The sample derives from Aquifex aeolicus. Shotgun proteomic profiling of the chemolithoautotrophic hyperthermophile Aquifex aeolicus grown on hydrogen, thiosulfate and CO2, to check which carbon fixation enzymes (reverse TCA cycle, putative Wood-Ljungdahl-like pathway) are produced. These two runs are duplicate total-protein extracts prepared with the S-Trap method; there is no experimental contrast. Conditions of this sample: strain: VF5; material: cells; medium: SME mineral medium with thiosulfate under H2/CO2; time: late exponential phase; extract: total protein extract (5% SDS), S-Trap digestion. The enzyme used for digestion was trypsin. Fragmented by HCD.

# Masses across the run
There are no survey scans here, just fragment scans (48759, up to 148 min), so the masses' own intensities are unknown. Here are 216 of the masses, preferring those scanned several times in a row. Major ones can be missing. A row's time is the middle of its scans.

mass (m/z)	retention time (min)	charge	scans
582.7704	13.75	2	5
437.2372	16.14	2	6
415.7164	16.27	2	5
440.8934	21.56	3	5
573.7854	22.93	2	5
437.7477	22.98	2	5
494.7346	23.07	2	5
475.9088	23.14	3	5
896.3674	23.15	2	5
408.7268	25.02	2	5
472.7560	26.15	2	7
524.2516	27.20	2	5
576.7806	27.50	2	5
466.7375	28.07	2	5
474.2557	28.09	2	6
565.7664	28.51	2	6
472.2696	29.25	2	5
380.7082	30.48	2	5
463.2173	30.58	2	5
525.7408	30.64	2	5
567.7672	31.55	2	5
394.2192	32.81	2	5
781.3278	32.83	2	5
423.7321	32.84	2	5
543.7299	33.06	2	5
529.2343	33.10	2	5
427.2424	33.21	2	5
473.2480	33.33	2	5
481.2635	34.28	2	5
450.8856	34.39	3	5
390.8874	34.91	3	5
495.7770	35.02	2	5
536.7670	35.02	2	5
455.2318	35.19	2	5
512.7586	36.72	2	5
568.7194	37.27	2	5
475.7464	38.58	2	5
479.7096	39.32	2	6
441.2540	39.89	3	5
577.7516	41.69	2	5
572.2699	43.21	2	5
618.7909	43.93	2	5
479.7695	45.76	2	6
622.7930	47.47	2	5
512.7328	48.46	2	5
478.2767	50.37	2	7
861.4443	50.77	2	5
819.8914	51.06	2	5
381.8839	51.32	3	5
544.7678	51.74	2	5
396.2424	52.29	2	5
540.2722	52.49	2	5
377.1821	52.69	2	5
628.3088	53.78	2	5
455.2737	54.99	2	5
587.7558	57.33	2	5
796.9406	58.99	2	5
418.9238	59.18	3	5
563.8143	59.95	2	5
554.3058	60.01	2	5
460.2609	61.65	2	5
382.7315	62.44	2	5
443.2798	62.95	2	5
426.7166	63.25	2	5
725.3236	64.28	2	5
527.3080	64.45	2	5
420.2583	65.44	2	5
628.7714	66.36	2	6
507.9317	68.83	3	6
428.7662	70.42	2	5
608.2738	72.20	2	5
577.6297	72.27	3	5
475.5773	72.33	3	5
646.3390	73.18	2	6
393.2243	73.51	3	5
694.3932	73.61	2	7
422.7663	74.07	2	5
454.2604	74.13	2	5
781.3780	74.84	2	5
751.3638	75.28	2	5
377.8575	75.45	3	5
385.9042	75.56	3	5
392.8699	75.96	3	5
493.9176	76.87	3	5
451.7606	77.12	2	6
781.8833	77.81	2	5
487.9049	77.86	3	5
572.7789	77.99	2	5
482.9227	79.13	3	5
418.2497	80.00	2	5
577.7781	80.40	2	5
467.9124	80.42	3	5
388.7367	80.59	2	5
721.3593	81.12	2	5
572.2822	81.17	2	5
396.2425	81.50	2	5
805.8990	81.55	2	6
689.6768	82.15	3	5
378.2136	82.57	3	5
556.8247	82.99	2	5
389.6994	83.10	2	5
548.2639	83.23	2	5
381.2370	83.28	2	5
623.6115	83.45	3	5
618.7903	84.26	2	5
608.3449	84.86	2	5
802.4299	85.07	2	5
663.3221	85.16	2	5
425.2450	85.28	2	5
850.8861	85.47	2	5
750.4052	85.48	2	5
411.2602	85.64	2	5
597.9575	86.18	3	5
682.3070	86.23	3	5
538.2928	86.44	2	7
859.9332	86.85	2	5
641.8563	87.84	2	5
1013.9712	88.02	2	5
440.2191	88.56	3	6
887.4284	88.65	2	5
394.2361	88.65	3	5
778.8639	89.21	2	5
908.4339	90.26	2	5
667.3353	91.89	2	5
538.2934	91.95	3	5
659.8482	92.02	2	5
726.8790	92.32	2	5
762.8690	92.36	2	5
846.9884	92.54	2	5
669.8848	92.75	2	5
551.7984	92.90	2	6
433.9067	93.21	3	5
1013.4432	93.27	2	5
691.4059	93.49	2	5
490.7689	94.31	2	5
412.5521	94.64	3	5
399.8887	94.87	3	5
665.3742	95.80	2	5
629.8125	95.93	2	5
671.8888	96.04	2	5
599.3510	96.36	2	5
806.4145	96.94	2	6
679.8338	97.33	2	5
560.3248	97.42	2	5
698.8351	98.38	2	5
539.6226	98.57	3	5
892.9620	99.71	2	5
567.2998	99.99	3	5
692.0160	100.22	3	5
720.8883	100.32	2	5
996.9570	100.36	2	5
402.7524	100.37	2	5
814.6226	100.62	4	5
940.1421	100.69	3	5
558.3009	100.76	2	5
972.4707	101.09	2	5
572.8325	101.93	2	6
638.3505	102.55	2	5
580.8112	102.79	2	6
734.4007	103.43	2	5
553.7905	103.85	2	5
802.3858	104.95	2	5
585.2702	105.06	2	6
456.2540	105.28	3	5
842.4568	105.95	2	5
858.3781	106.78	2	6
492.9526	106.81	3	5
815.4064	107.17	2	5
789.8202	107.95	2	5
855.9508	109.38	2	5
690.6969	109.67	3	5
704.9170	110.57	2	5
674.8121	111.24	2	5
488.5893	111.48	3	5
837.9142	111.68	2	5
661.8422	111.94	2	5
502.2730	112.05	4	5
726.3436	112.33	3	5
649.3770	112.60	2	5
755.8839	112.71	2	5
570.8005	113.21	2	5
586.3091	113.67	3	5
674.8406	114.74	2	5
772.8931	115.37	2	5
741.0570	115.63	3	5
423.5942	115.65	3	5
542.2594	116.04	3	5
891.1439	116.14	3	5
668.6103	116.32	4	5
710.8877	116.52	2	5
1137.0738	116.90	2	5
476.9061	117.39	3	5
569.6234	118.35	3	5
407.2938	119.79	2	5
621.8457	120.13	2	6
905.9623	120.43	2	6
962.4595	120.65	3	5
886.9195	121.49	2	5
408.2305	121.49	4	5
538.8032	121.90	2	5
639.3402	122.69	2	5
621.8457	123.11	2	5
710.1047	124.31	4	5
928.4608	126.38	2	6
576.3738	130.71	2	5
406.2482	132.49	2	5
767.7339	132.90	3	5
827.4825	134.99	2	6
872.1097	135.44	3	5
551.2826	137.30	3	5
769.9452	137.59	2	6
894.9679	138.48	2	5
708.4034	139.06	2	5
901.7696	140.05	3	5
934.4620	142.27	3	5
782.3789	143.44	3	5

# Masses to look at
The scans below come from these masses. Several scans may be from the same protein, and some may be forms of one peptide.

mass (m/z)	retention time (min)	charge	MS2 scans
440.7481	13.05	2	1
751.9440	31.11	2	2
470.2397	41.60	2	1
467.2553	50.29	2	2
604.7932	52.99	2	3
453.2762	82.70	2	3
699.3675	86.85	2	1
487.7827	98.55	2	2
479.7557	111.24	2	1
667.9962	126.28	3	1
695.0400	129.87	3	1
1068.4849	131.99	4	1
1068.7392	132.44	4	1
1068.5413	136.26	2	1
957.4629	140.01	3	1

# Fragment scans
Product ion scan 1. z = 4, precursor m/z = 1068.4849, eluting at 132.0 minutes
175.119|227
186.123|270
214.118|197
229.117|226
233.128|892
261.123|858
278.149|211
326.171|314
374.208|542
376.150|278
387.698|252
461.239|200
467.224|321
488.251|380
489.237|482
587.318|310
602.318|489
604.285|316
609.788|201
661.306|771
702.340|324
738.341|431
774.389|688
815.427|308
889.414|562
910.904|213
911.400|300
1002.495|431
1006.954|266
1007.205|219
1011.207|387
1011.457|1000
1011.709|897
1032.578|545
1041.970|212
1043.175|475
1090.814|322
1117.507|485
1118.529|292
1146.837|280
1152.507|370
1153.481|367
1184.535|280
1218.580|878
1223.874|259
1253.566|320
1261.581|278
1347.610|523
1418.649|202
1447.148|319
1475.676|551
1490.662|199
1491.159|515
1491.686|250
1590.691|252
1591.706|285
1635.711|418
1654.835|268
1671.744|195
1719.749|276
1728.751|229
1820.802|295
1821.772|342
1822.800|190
Proposed peptide: LDPYLNVDAGTMSPYQHGEVYVTEDGAETDLDLGHYER as its M+1 isotope, probability 0.85
Source protein: CTP synthase (pyrG, O67353)
Fragment annotation: 175.119 -> y1 +R, 467.224 -> y3 +YE, 604.285 -> y4 +H, 661.306 -> y5 +G, 774.389 -> y6 +L, 387.698 -> y6²⁺, 889.414 -> y7 +D, 1002.495 -> y8 +L, 1218.580 -> y10 +TD, 609.788 -> y10²⁺, 1347.610 -> y11 +E, 1418.649 -> y12 +A, 1475.676 -> y13 +G, 738.341 -> y13²⁺, 1590.691 -> y14 +D, 1719.749 -> y15 +E, 1820.802 -> y16 +T, 910.904 -> y16²⁺, 1041.970 -> y18²⁺ +YV, 1184.535 -> y21²⁺ +GEV, 1447.148 -> y25²⁺, 1490.662 -> y26²⁺ +S, 1152.507 -> y31³⁺, 1011.207 -> y36⁴⁺, 229.117 -> b2 +LD, 326.171 -> b3 +P, 489.237 -> b4 +Y, 602.318 -> b5 +L, 815.427 -> b7 +NV, 461.239 -> a4, 186.123 -> internal-NV-CO, 214.118 -> internal-NV, 233.128 -> internal-PY-CO, 261.123 -> internal-PY, 374.208 -> internal-PYL, 376.150 -> internal-DPY, 488.251 -> internal-PYLN, 587.318 -> internal-PYLNV, 911.400 -> y16²⁺ M+1, 1011.457 -> y36⁴⁺ M+1, 1011.709 -> y36⁴⁺ M+2, 1491.159 -> y26²⁺ M+1, 1591.706 -> y14 M+1

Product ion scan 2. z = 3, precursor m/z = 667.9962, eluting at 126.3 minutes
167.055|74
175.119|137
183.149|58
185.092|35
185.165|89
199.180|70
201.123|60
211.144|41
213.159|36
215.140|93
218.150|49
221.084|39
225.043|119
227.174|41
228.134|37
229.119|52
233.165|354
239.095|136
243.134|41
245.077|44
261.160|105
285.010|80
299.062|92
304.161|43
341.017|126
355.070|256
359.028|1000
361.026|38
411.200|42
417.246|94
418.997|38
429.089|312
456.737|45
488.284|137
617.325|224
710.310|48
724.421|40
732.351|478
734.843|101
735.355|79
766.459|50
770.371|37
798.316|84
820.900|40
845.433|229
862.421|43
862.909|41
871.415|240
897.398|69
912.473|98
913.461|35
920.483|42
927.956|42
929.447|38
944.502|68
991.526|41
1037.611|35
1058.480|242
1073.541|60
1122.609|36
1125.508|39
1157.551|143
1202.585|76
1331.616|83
Proposed peptide: unidentified

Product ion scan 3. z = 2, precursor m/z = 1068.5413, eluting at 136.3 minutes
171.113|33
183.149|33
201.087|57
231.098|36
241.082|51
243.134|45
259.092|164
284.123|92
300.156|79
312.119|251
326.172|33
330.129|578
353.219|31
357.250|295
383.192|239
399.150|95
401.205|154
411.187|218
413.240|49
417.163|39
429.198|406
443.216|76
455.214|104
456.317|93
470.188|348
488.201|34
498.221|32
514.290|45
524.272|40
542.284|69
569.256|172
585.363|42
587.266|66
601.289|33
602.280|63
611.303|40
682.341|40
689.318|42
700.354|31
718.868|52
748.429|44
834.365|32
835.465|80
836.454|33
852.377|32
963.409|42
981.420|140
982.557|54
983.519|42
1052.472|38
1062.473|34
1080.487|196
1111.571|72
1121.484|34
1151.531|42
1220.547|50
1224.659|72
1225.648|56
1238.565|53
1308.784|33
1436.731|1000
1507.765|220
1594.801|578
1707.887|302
Proposed peptide: EEAVISAPDLEFSYEVPLK, probability 0.99
Source protein: CTP synthase (pyrG, O67353)
Fragment annotation: 357.250 -> y3 +PLK, 456.317 -> y4 +V, 585.363 -> y5 +E, 748.429 -> y6 +Y, 835.465 -> y7 +S, 1111.571 -> y9 +EF, 1224.659 -> y10 +L, 1436.731 -> y12 +PD, 718.868 -> y12²⁺, 1507.765 -> y13 +A, 1594.801 -> y14 +S, 1707.887 -> y15 +I, 259.092 -> b2 +EE, 330.129 -> b3 +A, 429.198 -> b4 +V, 542.284 -> b5 +I, 700.354 -> b7 +SA, 241.082 -> b2-H2O, 312.119 -> b3-H2O, 411.187 -> b4-H2O, 524.272 -> b5-H2O, 611.303 -> b6-H2O, 682.341 -> b7-H2O, 231.098 -> a2, 401.205 -> a4, 514.290 -> a5, 171.113 -> internal-AV, 201.087 -> internal-EA, 243.134 -> internal-LE, 284.123 -> internal-APD, 300.156 -> internal-EAV, 326.172 -> internal-PDL, 413.240 -> internal-EAVI, 455.214 -> internal-PDLE, 602.280 -> internal-PDLEF, 689.318 -> internal-PDLEFS

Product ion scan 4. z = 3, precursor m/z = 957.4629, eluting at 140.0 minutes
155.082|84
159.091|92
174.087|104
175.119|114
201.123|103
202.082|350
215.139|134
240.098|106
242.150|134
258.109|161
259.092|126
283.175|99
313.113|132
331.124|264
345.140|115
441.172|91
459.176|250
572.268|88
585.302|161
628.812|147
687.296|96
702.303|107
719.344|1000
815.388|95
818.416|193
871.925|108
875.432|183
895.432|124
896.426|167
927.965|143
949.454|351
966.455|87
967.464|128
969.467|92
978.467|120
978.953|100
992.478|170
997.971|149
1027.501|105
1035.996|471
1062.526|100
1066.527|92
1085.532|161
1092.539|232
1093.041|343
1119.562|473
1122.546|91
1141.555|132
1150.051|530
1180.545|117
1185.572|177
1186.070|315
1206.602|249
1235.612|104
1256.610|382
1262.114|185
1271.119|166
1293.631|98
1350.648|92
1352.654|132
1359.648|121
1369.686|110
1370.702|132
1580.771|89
Proposed peptide: NSEQLDISELQEDIHGIMVPGGFGER, probability 0.99
Source protein: CTP synthase (pyrG, O67353)
Fragment annotation: 175.119 -> y1 +R, 719.344 -> y7, 818.416 -> y8 +V, 949.454 -> y9 +M, 1062.526 -> y10 +I, 1119.562 -> y11 +G, 1256.610 -> y12 +H, 628.812 -> y12²⁺, 1369.686 -> y13 +I, 927.965 -> y17²⁺, 992.478 -> y18²⁺ +E, 1035.996 -> y19²⁺ +S, 1092.539 -> y20²⁺ +I, 1150.051 -> y21²⁺ +D, 1206.602 -> y22²⁺ +L, 202.082 -> b2 +NS, 331.124 -> b3 +E, 459.176 -> b4 +Q, 572.268 -> b5 +L, 687.296 -> b6 +D, 1352.654 -> y13-NH3, 1027.501 -> y19-NH3²⁺, 1141.555 -> y21-NH3²⁺, 1262.114 -> y23-NH3²⁺, 313.113 -> b3-H2O, 441.172 -> b4-H2O, 174.087 -> a2, 155.082 -> internal-PG, 201.123 -> internal-IS, 240.098 -> internal-EQ-H2O, 242.150 -> internal-QL, 258.109 -> internal-EQ, 345.140 -> internal-SEQ, 1093.041 -> y20²⁺ M+1, 1370.702 -> y13 M+1

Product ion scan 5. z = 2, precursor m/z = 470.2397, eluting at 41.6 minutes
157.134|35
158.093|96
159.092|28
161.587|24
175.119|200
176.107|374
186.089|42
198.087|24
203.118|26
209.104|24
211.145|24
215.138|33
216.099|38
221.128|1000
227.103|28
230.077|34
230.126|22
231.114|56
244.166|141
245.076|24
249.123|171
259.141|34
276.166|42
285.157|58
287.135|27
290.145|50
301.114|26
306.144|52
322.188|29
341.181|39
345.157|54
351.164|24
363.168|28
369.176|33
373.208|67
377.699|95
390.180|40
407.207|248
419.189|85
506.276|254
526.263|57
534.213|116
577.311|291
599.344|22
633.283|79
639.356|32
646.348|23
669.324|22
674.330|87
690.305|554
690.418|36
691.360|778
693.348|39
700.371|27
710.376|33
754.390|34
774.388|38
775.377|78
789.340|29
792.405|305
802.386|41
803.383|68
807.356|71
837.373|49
Proposed peptide: FTNAVMTR, probability 0.99
Source protein: CTP synthase (pyrG, O67353)
Fragment annotation: 175.119 -> y1 +R, 276.166 -> y2 +T, 407.207 -> y3 +M, 506.276 -> y4 +V, 577.311 -> y5 +A, 691.360 -> y6 +N, 792.405 -> y7 +T, 249.123 -> b2 +FT, 363.168 -> b3 +N, 158.093 -> y1-NH3, 259.141 -> y2-NH3, 390.180 -> y3-NH3, 674.330 -> y6-NH3, 774.388 -> y7-H2O, 775.377 -> y7-NH3, 231.114 -> b2-H2O, 345.157 -> b3-H2O, 221.128 -> a2, 186.089 -> internal-NA, 198.087 -> internal-TN-H2O, 216.099 -> internal-TN, 285.157 -> internal-NAV, 287.135 -> internal-TNA

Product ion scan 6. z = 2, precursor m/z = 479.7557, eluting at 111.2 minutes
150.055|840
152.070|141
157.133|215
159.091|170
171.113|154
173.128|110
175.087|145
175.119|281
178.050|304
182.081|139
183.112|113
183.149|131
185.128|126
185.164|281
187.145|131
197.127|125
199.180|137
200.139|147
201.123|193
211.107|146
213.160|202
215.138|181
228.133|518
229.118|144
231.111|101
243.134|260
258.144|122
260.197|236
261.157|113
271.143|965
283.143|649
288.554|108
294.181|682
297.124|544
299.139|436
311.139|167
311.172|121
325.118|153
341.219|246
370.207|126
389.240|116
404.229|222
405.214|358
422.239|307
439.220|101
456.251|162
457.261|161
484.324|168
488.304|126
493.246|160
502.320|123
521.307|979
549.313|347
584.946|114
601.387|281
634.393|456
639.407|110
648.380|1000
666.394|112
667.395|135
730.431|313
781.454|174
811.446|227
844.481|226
Proposed peptide: unassigned

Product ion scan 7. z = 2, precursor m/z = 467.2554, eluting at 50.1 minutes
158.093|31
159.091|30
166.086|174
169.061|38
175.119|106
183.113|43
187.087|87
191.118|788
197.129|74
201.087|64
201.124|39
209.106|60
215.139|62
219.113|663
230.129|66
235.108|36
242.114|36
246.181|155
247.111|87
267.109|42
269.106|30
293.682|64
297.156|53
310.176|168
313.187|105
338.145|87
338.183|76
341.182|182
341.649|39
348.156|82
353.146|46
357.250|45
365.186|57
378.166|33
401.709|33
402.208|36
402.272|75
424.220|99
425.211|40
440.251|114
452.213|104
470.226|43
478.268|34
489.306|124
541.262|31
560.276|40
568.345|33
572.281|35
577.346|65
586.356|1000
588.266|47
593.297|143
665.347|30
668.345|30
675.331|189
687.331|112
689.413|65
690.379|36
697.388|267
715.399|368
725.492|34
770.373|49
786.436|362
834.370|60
Proposed peptide: FAEPSGVVK, probability 0.99
Source protein: NADH-quinone oxidoreductase subunit J (nuoJ1, O67338)
Fragment annotation: 246.181 -> y2 +VK, 402.272 -> y4 +GV, 489.306 -> y5 +S, 586.356 -> y6 +P, 293.682 -> y6²⁺, 715.399 -> y7 +E, 786.436 -> y8 +A, 219.113 -> b2 +FA, 348.156 -> b3 +E, 568.345 -> y6-H2O, 697.388 -> y7-H2O, 191.118 -> a2, 201.087 -> internal-AE, 242.114 -> internal-PSG, 341.182 -> internal-PSGV, 440.251 -> internal-PSGVV

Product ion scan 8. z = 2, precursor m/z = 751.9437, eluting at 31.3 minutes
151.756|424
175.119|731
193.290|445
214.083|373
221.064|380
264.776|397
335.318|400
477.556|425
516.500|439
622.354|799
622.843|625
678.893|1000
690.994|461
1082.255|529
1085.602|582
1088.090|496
Proposed peptide: unidentified

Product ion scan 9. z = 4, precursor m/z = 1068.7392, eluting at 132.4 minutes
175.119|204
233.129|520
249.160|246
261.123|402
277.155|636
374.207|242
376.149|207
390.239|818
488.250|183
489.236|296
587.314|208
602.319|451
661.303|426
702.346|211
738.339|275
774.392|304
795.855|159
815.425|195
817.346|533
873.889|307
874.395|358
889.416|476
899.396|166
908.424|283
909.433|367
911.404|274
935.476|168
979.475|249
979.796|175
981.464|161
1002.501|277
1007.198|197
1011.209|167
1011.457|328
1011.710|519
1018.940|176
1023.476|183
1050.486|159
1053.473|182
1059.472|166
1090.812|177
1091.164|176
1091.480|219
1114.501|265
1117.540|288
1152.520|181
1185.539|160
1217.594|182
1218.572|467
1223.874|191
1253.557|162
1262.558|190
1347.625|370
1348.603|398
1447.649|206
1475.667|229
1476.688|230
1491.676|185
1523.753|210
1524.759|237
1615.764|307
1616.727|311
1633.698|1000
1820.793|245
Proposed peptide: LDPYLNVDAGTMSPYQHGEVYVTEDGAETDLDLGHYER as its M+2 isotope, probability 0.90
Source protein: CTP synthase (pyrG, O67353)
Fragment annotation: 175.119 -> y1 +R, 661.303 -> y5, 774.392 -> y6 +L, 889.416 -> y7 +D, 1002.501 -> y8 +L, 1117.540 -> y9 +D, 1218.572 -> y10 +T, 1347.625 -> y11 +E, 1475.667 -> y13 +GA, 738.339 -> y13²⁺, 795.855 -> y14²⁺ +D, 1820.793 -> y16 +TE, 1091.480 -> y19²⁺ +VYV, 1152.520 -> y31³⁺, 1185.539 -> y32³⁺ +V, 1011.209 -> y36⁴⁺, 489.236 -> b4, 602.319 -> b5 +L, 815.425 -> b7 +NV, 374.207 -> internal-PYL, 376.149 -> internal-DPY, 488.250 -> internal-PYLN, 587.314 -> internal-PYLNV, 702.346 -> internal-PYLNVD, 1011.457 -> y36⁴⁺ M+1, 1011.710 -> y36⁴⁺ M+2

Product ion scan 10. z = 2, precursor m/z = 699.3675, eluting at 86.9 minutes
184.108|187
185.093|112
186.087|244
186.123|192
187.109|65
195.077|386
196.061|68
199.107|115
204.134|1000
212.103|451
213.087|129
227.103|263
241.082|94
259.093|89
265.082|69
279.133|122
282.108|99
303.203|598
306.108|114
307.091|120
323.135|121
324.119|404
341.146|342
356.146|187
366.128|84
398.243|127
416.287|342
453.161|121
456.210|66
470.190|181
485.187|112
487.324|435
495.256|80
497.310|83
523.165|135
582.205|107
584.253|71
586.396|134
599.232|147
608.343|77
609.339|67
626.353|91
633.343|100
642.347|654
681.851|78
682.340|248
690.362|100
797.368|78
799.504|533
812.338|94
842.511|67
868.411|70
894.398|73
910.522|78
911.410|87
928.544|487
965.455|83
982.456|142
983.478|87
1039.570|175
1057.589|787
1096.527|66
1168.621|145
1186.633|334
Proposed peptide: NPEEEVNVALVGK, probability 0.99
Source protein: CTP synthase (pyrG, O67353)
Fragment annotation: 204.134 -> y2 +GK, 303.203 -> y3 +V, 416.287 -> y4 +L, 487.324 -> y5 +A, 586.396 -> y6 +V, 799.504 -> y8 +VN, 928.544 -> y9 +E, 1057.589 -> y10 +E, 1186.633 -> y11 +E, 642.347 -> y12²⁺ +P, 212.103 -> b2 +NP, 341.146 -> b3 +E, 470.190 -> b4 +E, 599.232 -> b5 +E, 812.338 -> b7 +VN, 911.410 -> b8 +V, 982.456 -> b9 +A, 186.123 -> y2-H2O, 187.109 -> y2-NH3, 1039.570 -> y10-H2O, 1168.621 -> y11-H2O, 633.343 -> y12-H2O²⁺, 195.077 -> b2-NH3, 323.135 -> b3-H2O, 324.119 -> b3-NH3, 453.161 -> b4-NH3, 582.205 -> b5-NH3, 184.108 -> a2, 690.362 -> p-H2O²⁺, 199.107 -> internal-PE-CO, 227.103 -> internal-PE, 241.082 -> internal-EE-H2O, 259.093 -> internal-EE, 356.146 -> internal-PEE, 398.243 -> internal-NVAL, 485.187 -> internal-PEEE, 584.253 -> internal-PEEEV

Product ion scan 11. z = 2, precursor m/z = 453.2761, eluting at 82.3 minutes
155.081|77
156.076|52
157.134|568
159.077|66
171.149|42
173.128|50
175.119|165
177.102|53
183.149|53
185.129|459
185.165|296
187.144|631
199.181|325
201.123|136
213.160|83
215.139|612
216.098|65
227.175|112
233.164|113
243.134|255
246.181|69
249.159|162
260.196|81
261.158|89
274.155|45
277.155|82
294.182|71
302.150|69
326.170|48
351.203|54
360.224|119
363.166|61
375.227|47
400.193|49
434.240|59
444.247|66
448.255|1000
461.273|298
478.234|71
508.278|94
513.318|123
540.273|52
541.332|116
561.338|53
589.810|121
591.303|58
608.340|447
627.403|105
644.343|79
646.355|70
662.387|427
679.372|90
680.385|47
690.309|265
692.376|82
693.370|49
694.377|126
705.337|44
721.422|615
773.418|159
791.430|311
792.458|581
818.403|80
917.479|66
Proposed peptide: IALFTNVK, probability 0.99
Source protein: CTP synthase (pyrG, O67353)
Fragment annotation: 246.181 -> y2 +VK, 360.224 -> y3 +N, 461.273 -> y4 +T, 608.340 -> y5 +F, 721.422 -> y6 +L, 792.458 -> y7 +A, 185.129 -> b2 +IA, 444.247 -> y4-NH3, 591.303 -> y5-NH3, 157.134 -> a2, 363.166 -> internal-FTN
Likely interfering peptide: IETLPGFK [z=2] - 243.134 -> b2, 294.182 -> y2, 351.203 -> y3, 448.255 -> y4, 561.338 -> y5, 662.387 -> y6, 791.430 -> y7

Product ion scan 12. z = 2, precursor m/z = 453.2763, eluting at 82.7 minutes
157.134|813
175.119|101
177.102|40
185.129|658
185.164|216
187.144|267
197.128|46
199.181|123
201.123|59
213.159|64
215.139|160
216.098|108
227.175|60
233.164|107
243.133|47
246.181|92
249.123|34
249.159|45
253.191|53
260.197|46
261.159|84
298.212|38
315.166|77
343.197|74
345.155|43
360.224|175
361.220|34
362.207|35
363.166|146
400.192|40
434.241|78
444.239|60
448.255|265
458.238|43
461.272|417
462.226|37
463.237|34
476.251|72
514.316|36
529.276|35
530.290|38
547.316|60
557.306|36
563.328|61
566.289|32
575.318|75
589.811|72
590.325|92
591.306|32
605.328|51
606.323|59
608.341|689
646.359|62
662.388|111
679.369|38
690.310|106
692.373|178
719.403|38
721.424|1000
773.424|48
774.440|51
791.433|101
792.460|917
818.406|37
The same precursor as scan 11 and at about the same time. Recurring here: scan 11's b2, y2, y3, y4, y5, y6 and y7.
Proposed peptide: IALFTNVK, probability 0.99
Source protein: CTP synthase (pyrG, O67353)
Fragment annotation: 246.181 -> y2 +VK, 360.224 -> y3 +N, 461.272 -> y4 +T, 608.341 -> y5 +F, 721.424 -> y6 +L, 361.220 -> y6²⁺, 792.460 -> y7 +A, 185.129 -> b2 +IA, 298.212 -> b3 +L, 343.197 -> y3-NH3, 590.325 -> y5-H2O, 157.134 -> a2, 216.098 -> internal-TN, 233.164 -> internal-LF-CO, 249.123 -> internal-FT, 261.159 -> internal-LF, 315.166 -> internal-TNV, 345.155 -> internal-FTN-H2O, 362.207 -> internal-LFT, 363.166 -> internal-FTN, 476.251 -> internal-LFTN

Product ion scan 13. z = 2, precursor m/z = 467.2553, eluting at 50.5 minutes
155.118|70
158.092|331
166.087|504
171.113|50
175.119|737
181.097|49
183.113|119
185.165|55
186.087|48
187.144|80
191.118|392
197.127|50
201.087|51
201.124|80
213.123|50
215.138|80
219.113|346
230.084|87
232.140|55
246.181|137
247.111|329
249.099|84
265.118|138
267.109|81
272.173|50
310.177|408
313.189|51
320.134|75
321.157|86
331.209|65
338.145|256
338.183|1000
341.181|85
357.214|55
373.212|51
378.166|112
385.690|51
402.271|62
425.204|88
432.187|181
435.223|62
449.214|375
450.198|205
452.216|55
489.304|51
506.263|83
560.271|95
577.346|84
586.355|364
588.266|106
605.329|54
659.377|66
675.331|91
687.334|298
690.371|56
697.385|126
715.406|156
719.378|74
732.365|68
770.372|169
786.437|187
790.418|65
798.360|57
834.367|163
The same precursor as scan 7 and at about the same time. The peaks in common include that scan's b2, y2, y4, y5, y6, y7 and y8.
Proposed peptide: FAEPSGVVK, probability 0.99
Source protein: NADH-quinone oxidoreductase subunit J (nuoJ1, O67338)
Fragment annotation: 246.181 -> y2 +VK, 402.271 -> y4 +GV, 489.304 -> y5 +S, 586.355 -> y6 +P, 715.406 -> y7 +E, 786.437 -> y8 +A, 219.113 -> b2 +FA, 697.385 -> y7-H2O, 191.118 -> a2
Likely interfering peptide: VM(+15.99)VYDYK [z=2] - 247.111 -> b2, 310.177 -> y2, 425.204 -> y3, 588.266 -> y4, 687.334 -> y5, 834.367 -> y6

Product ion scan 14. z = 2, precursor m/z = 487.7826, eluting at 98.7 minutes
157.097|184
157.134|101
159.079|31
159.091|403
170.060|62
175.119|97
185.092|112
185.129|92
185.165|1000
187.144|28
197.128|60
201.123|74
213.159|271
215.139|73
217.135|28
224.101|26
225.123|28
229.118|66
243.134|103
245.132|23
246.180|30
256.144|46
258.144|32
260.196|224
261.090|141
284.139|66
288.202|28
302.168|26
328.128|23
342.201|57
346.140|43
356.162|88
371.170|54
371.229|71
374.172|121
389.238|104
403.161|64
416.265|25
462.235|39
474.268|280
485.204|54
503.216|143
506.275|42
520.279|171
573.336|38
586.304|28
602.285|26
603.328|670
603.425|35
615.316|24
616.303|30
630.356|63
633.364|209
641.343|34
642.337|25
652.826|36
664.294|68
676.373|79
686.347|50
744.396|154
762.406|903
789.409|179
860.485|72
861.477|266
Proposed peptide: LVEIMELK, probability 0.99
Source protein: CTP synthase (pyrG, O67353)
Fragment annotation: 260.196 -> y2 +LK, 389.238 -> y3 +E, 520.279 -> y4 +M, 633.364 -> y5 +I, 762.406 -> y6 +E, 861.477 -> y7 +V, 213.159 -> b2 +LV, 342.201 -> b3 +E, 371.229 -> y3-H2O, 744.396 -> y6-H2O, 185.165 -> a2, 201.123 -> internal-VE-CO, 215.139 -> internal-EI-CO, 217.135 -> internal-IM-CO, 225.123 -> internal-EI-H2O, 229.118 -> internal-VE, 243.134 -> internal-EI, 245.132 -> internal-IM, 261.090 -> internal-ME, 356.162 -> internal-EIM-H2O, 374.172 -> internal-EIM, 503.216 -> internal-EIME
Likely interfering peptide: SPWPSMLR [z=2] - 175.119 -> y1, 185.092 -> b2, 288.202 -> y2, 371.170 -> b3, 506.275 -> y4, 603.328 -> y5, 789.409 -> y6

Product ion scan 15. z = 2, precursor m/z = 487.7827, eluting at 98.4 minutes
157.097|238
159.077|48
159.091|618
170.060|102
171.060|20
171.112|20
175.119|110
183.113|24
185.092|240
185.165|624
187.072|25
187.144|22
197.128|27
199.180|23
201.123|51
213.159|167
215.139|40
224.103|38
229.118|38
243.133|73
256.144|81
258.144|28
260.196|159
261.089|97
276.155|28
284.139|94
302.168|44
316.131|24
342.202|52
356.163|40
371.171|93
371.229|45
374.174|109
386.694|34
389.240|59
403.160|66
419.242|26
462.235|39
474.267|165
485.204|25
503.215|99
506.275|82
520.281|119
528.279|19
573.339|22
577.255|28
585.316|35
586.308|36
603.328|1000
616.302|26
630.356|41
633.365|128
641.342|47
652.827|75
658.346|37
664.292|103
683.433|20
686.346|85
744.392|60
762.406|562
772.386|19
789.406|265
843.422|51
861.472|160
Same precursor as scan 14 and at about the same time. Shared peaks include that scan's b2, b3, y2, y3, y4, y5, y6 and y7.
Proposed peptide: LVEIMELK, probability 0.99
Source protein: CTP synthase (pyrG, O67353)
Fragment annotation: 260.196 -> y2 +LK, 389.240 -> y3 +E, 520.281 -> y4 +M, 633.365 -> y5 +I, 762.406 -> y6 +E, 861.472 -> y7 +V, 213.159 -> b2 +LV, 342.202 -> b3 +E, 371.229 -> y3-H2O, 744.392 -> y6-H2O, 185.165 -> a2, 356.163 -> internal-EIM-H2O, 374.174 -> internal-EIM, 503.215 -> internal-EIME
Likely interfering peptide: SPWPSMLR [z=2] - 175.119 -> y1, 185.092 -> b2, 371.171 -> b3, 419.242 -> y3, 506.275 -> y4, 603.328 -> y5, 789.406 -> y6

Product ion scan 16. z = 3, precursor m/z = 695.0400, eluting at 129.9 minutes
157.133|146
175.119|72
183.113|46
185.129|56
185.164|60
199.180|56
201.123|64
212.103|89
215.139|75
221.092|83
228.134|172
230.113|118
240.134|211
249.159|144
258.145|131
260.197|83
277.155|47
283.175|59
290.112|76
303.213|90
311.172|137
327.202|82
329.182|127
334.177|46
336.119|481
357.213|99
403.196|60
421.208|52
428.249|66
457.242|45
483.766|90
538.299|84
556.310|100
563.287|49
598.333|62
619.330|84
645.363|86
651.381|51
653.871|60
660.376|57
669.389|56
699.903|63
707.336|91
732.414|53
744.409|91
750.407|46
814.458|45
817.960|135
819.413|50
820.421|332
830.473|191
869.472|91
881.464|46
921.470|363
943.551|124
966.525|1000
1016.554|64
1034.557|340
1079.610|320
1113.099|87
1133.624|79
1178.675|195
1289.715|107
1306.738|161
Proposed peptide: GDYLGATVQVIPHITEEIK, probability 0.99
Source protein: CTP synthase (pyrG, O67353)
Fragment annotation: 260.197 -> y2 +IK, 619.330 -> y5 +TEE, 732.414 -> y6 +I, 869.472 -> y7 +H, 966.525 -> y8 +P, 483.766 -> y8²⁺, 1079.610 -> y9 +I, 1178.675 -> y10 +V, 1306.738 -> y11 +Q, 653.871 -> y11²⁺, 817.960 -> y15²⁺, 336.119 -> b3 +GDY, 1289.715 -> y11-NH3, 645.363 -> y11-NH3²⁺, 212.103 -> internal-GAT-H2O, 230.113 -> internal-GAT, 311.172 -> internal-TVQ-H2O, 327.202 -> internal-VQV, 329.182 -> internal-TVQ, 334.177 -> internal-YLG, 428.249 -> internal-TVQV, 707.336 -> internal-PHITEE

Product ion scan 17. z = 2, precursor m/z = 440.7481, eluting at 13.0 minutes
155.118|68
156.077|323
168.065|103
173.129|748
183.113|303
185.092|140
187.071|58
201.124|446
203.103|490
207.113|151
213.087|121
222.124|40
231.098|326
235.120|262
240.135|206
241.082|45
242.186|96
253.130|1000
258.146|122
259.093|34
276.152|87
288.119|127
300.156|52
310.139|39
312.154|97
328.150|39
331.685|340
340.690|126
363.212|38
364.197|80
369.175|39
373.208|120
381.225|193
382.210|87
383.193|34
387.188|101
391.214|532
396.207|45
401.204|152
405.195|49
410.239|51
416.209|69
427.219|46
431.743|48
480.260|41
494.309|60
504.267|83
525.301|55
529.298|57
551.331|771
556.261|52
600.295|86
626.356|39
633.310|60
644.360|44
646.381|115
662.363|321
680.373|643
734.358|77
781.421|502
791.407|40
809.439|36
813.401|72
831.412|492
Proposed peptide: VTEGLKPH, probability 0.99
Source protein: Large ribosomal subunit protein bL34 (rpmH, O66563)
Fragment annotation: 156.077 -> y1 +H, 253.130 -> y2 +P, 381.225 -> y3 +K, 494.309 -> y4 +L, 551.331 -> y5 +G, 680.373 -> y6 +E, 340.690 -> y6²⁺, 781.421 -> y7 +T, 391.214 -> y7²⁺, 201.124 -> b2 +VT, 387.188 -> b4 +EG, 363.212 -> b7²⁺ +LKP, 235.120 -> y2-H2O, 364.197 -> y3-NH3, 662.363 -> y6-H2O, 331.685 -> y6-H2O²⁺, 382.210 -> y7-H2O²⁺, 183.113 -> b2-H2O, 312.154 -> b3-H2O, 369.175 -> b4-H2O, 173.129 -> a2, 431.743 -> p-H2O²⁺, 187.071 -> internal-EG, 203.103 -> internal-TE-CO, 213.087 -> internal-TE-H2O, 231.098 -> internal-TE, 242.186 -> internal-LK, 288.119 -> internal-TEG, 300.156 -> internal-EGL, 401.204 -> internal-TEGL

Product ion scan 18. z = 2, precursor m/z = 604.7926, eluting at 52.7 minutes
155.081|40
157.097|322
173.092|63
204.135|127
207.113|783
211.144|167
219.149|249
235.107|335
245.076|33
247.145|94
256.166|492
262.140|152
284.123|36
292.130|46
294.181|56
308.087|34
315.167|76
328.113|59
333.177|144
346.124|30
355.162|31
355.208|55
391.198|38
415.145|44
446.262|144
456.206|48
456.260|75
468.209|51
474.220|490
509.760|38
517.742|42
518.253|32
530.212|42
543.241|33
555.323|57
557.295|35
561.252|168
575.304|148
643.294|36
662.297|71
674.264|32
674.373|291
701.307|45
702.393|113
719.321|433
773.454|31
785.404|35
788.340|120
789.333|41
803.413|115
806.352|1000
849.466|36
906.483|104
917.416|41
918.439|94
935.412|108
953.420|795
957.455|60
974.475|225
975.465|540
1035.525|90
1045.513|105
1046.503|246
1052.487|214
Proposed peptide: GVVFSGTSPDDK, probability 0.99
Source protein: CTP synthase (pyrG, O67353)
Fragment annotation: 262.140 -> y2 +DK, 474.220 -> y4 +PD, 561.252 -> y5 +S, 662.297 -> y6 +T, 719.321 -> y7 +G, 806.352 -> y8 +S, 953.420 -> y9 +F, 1052.487 -> y10 +V, 157.097 -> b2 +GV, 256.166 -> b3 +V, 456.206 -> y4-H2O, 543.241 -> y5-H2O, 701.307 -> y7-H2O, 788.340 -> y8-H2O, 789.333 -> y8-NH3, 935.412 -> y9-H2O, 468.209 -> y9-H2O²⁺, 517.742 -> y10-H2O²⁺, 219.149 -> internal-VF-CO, 247.145 -> internal-VF, 328.113 -> internal-PDD, 391.198 -> internal-VFSG, 415.145 -> internal-SPDD
Likely interfering peptide: YAGNEVEIEGK [z=2] - 204.135 -> y2, 235.107 -> b2, 292.130 -> b3, 333.177 -> y3, 446.262 -> y4, 575.304 -> y5, 674.373 -> y6, 803.413 -> y7, 974.475 -> y9, 1045.513 -> y10

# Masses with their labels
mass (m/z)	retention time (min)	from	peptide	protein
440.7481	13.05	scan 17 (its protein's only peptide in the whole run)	VTEGLKPH	rpmH (rests on one peptide)
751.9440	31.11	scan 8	unassigned	-
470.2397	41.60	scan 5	FTNAVMTR	pyrG
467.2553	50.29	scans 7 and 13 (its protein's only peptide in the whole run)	FAEPSGVVK	nuoJ1 (rests on one peptide)
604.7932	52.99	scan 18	GVVFSGTSPDDK	pyrG
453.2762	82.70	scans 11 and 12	IALFTNVK	pyrG
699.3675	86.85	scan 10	NPEEEVNVALVGK	pyrG
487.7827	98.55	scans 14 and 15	LVEIMELK	pyrG
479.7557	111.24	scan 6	unassigned	-
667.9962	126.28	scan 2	unassigned	-
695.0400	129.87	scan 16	GDYLGATVQVIPHITEEIK	pyrG
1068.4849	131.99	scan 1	LDPYLNVDAGTMSPYQHGEVYVTEDGAETDLDLGHYER as its M+1 isotope	pyrG
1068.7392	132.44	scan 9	LDPYLNVDAGTMSPYQHGEVYVTEDGAETDLDLGHYER as its M+2 isotope	pyrG
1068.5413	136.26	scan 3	EEAVISAPDLEFSYEVPLK	pyrG
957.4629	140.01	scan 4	NSEQLDISELQEDIHGIMVPGGFGER	pyrG

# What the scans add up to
- Scans 1, 3, 4, 5, 9, 10, 11, 12, 14, 15, 16 and 18: 9 peptides of CTP synthase (pyrG, O67353). These scans cover residues 40-85, 105-123, 223-249, 284-296, 328-353 and 472-491 of its 531 residues.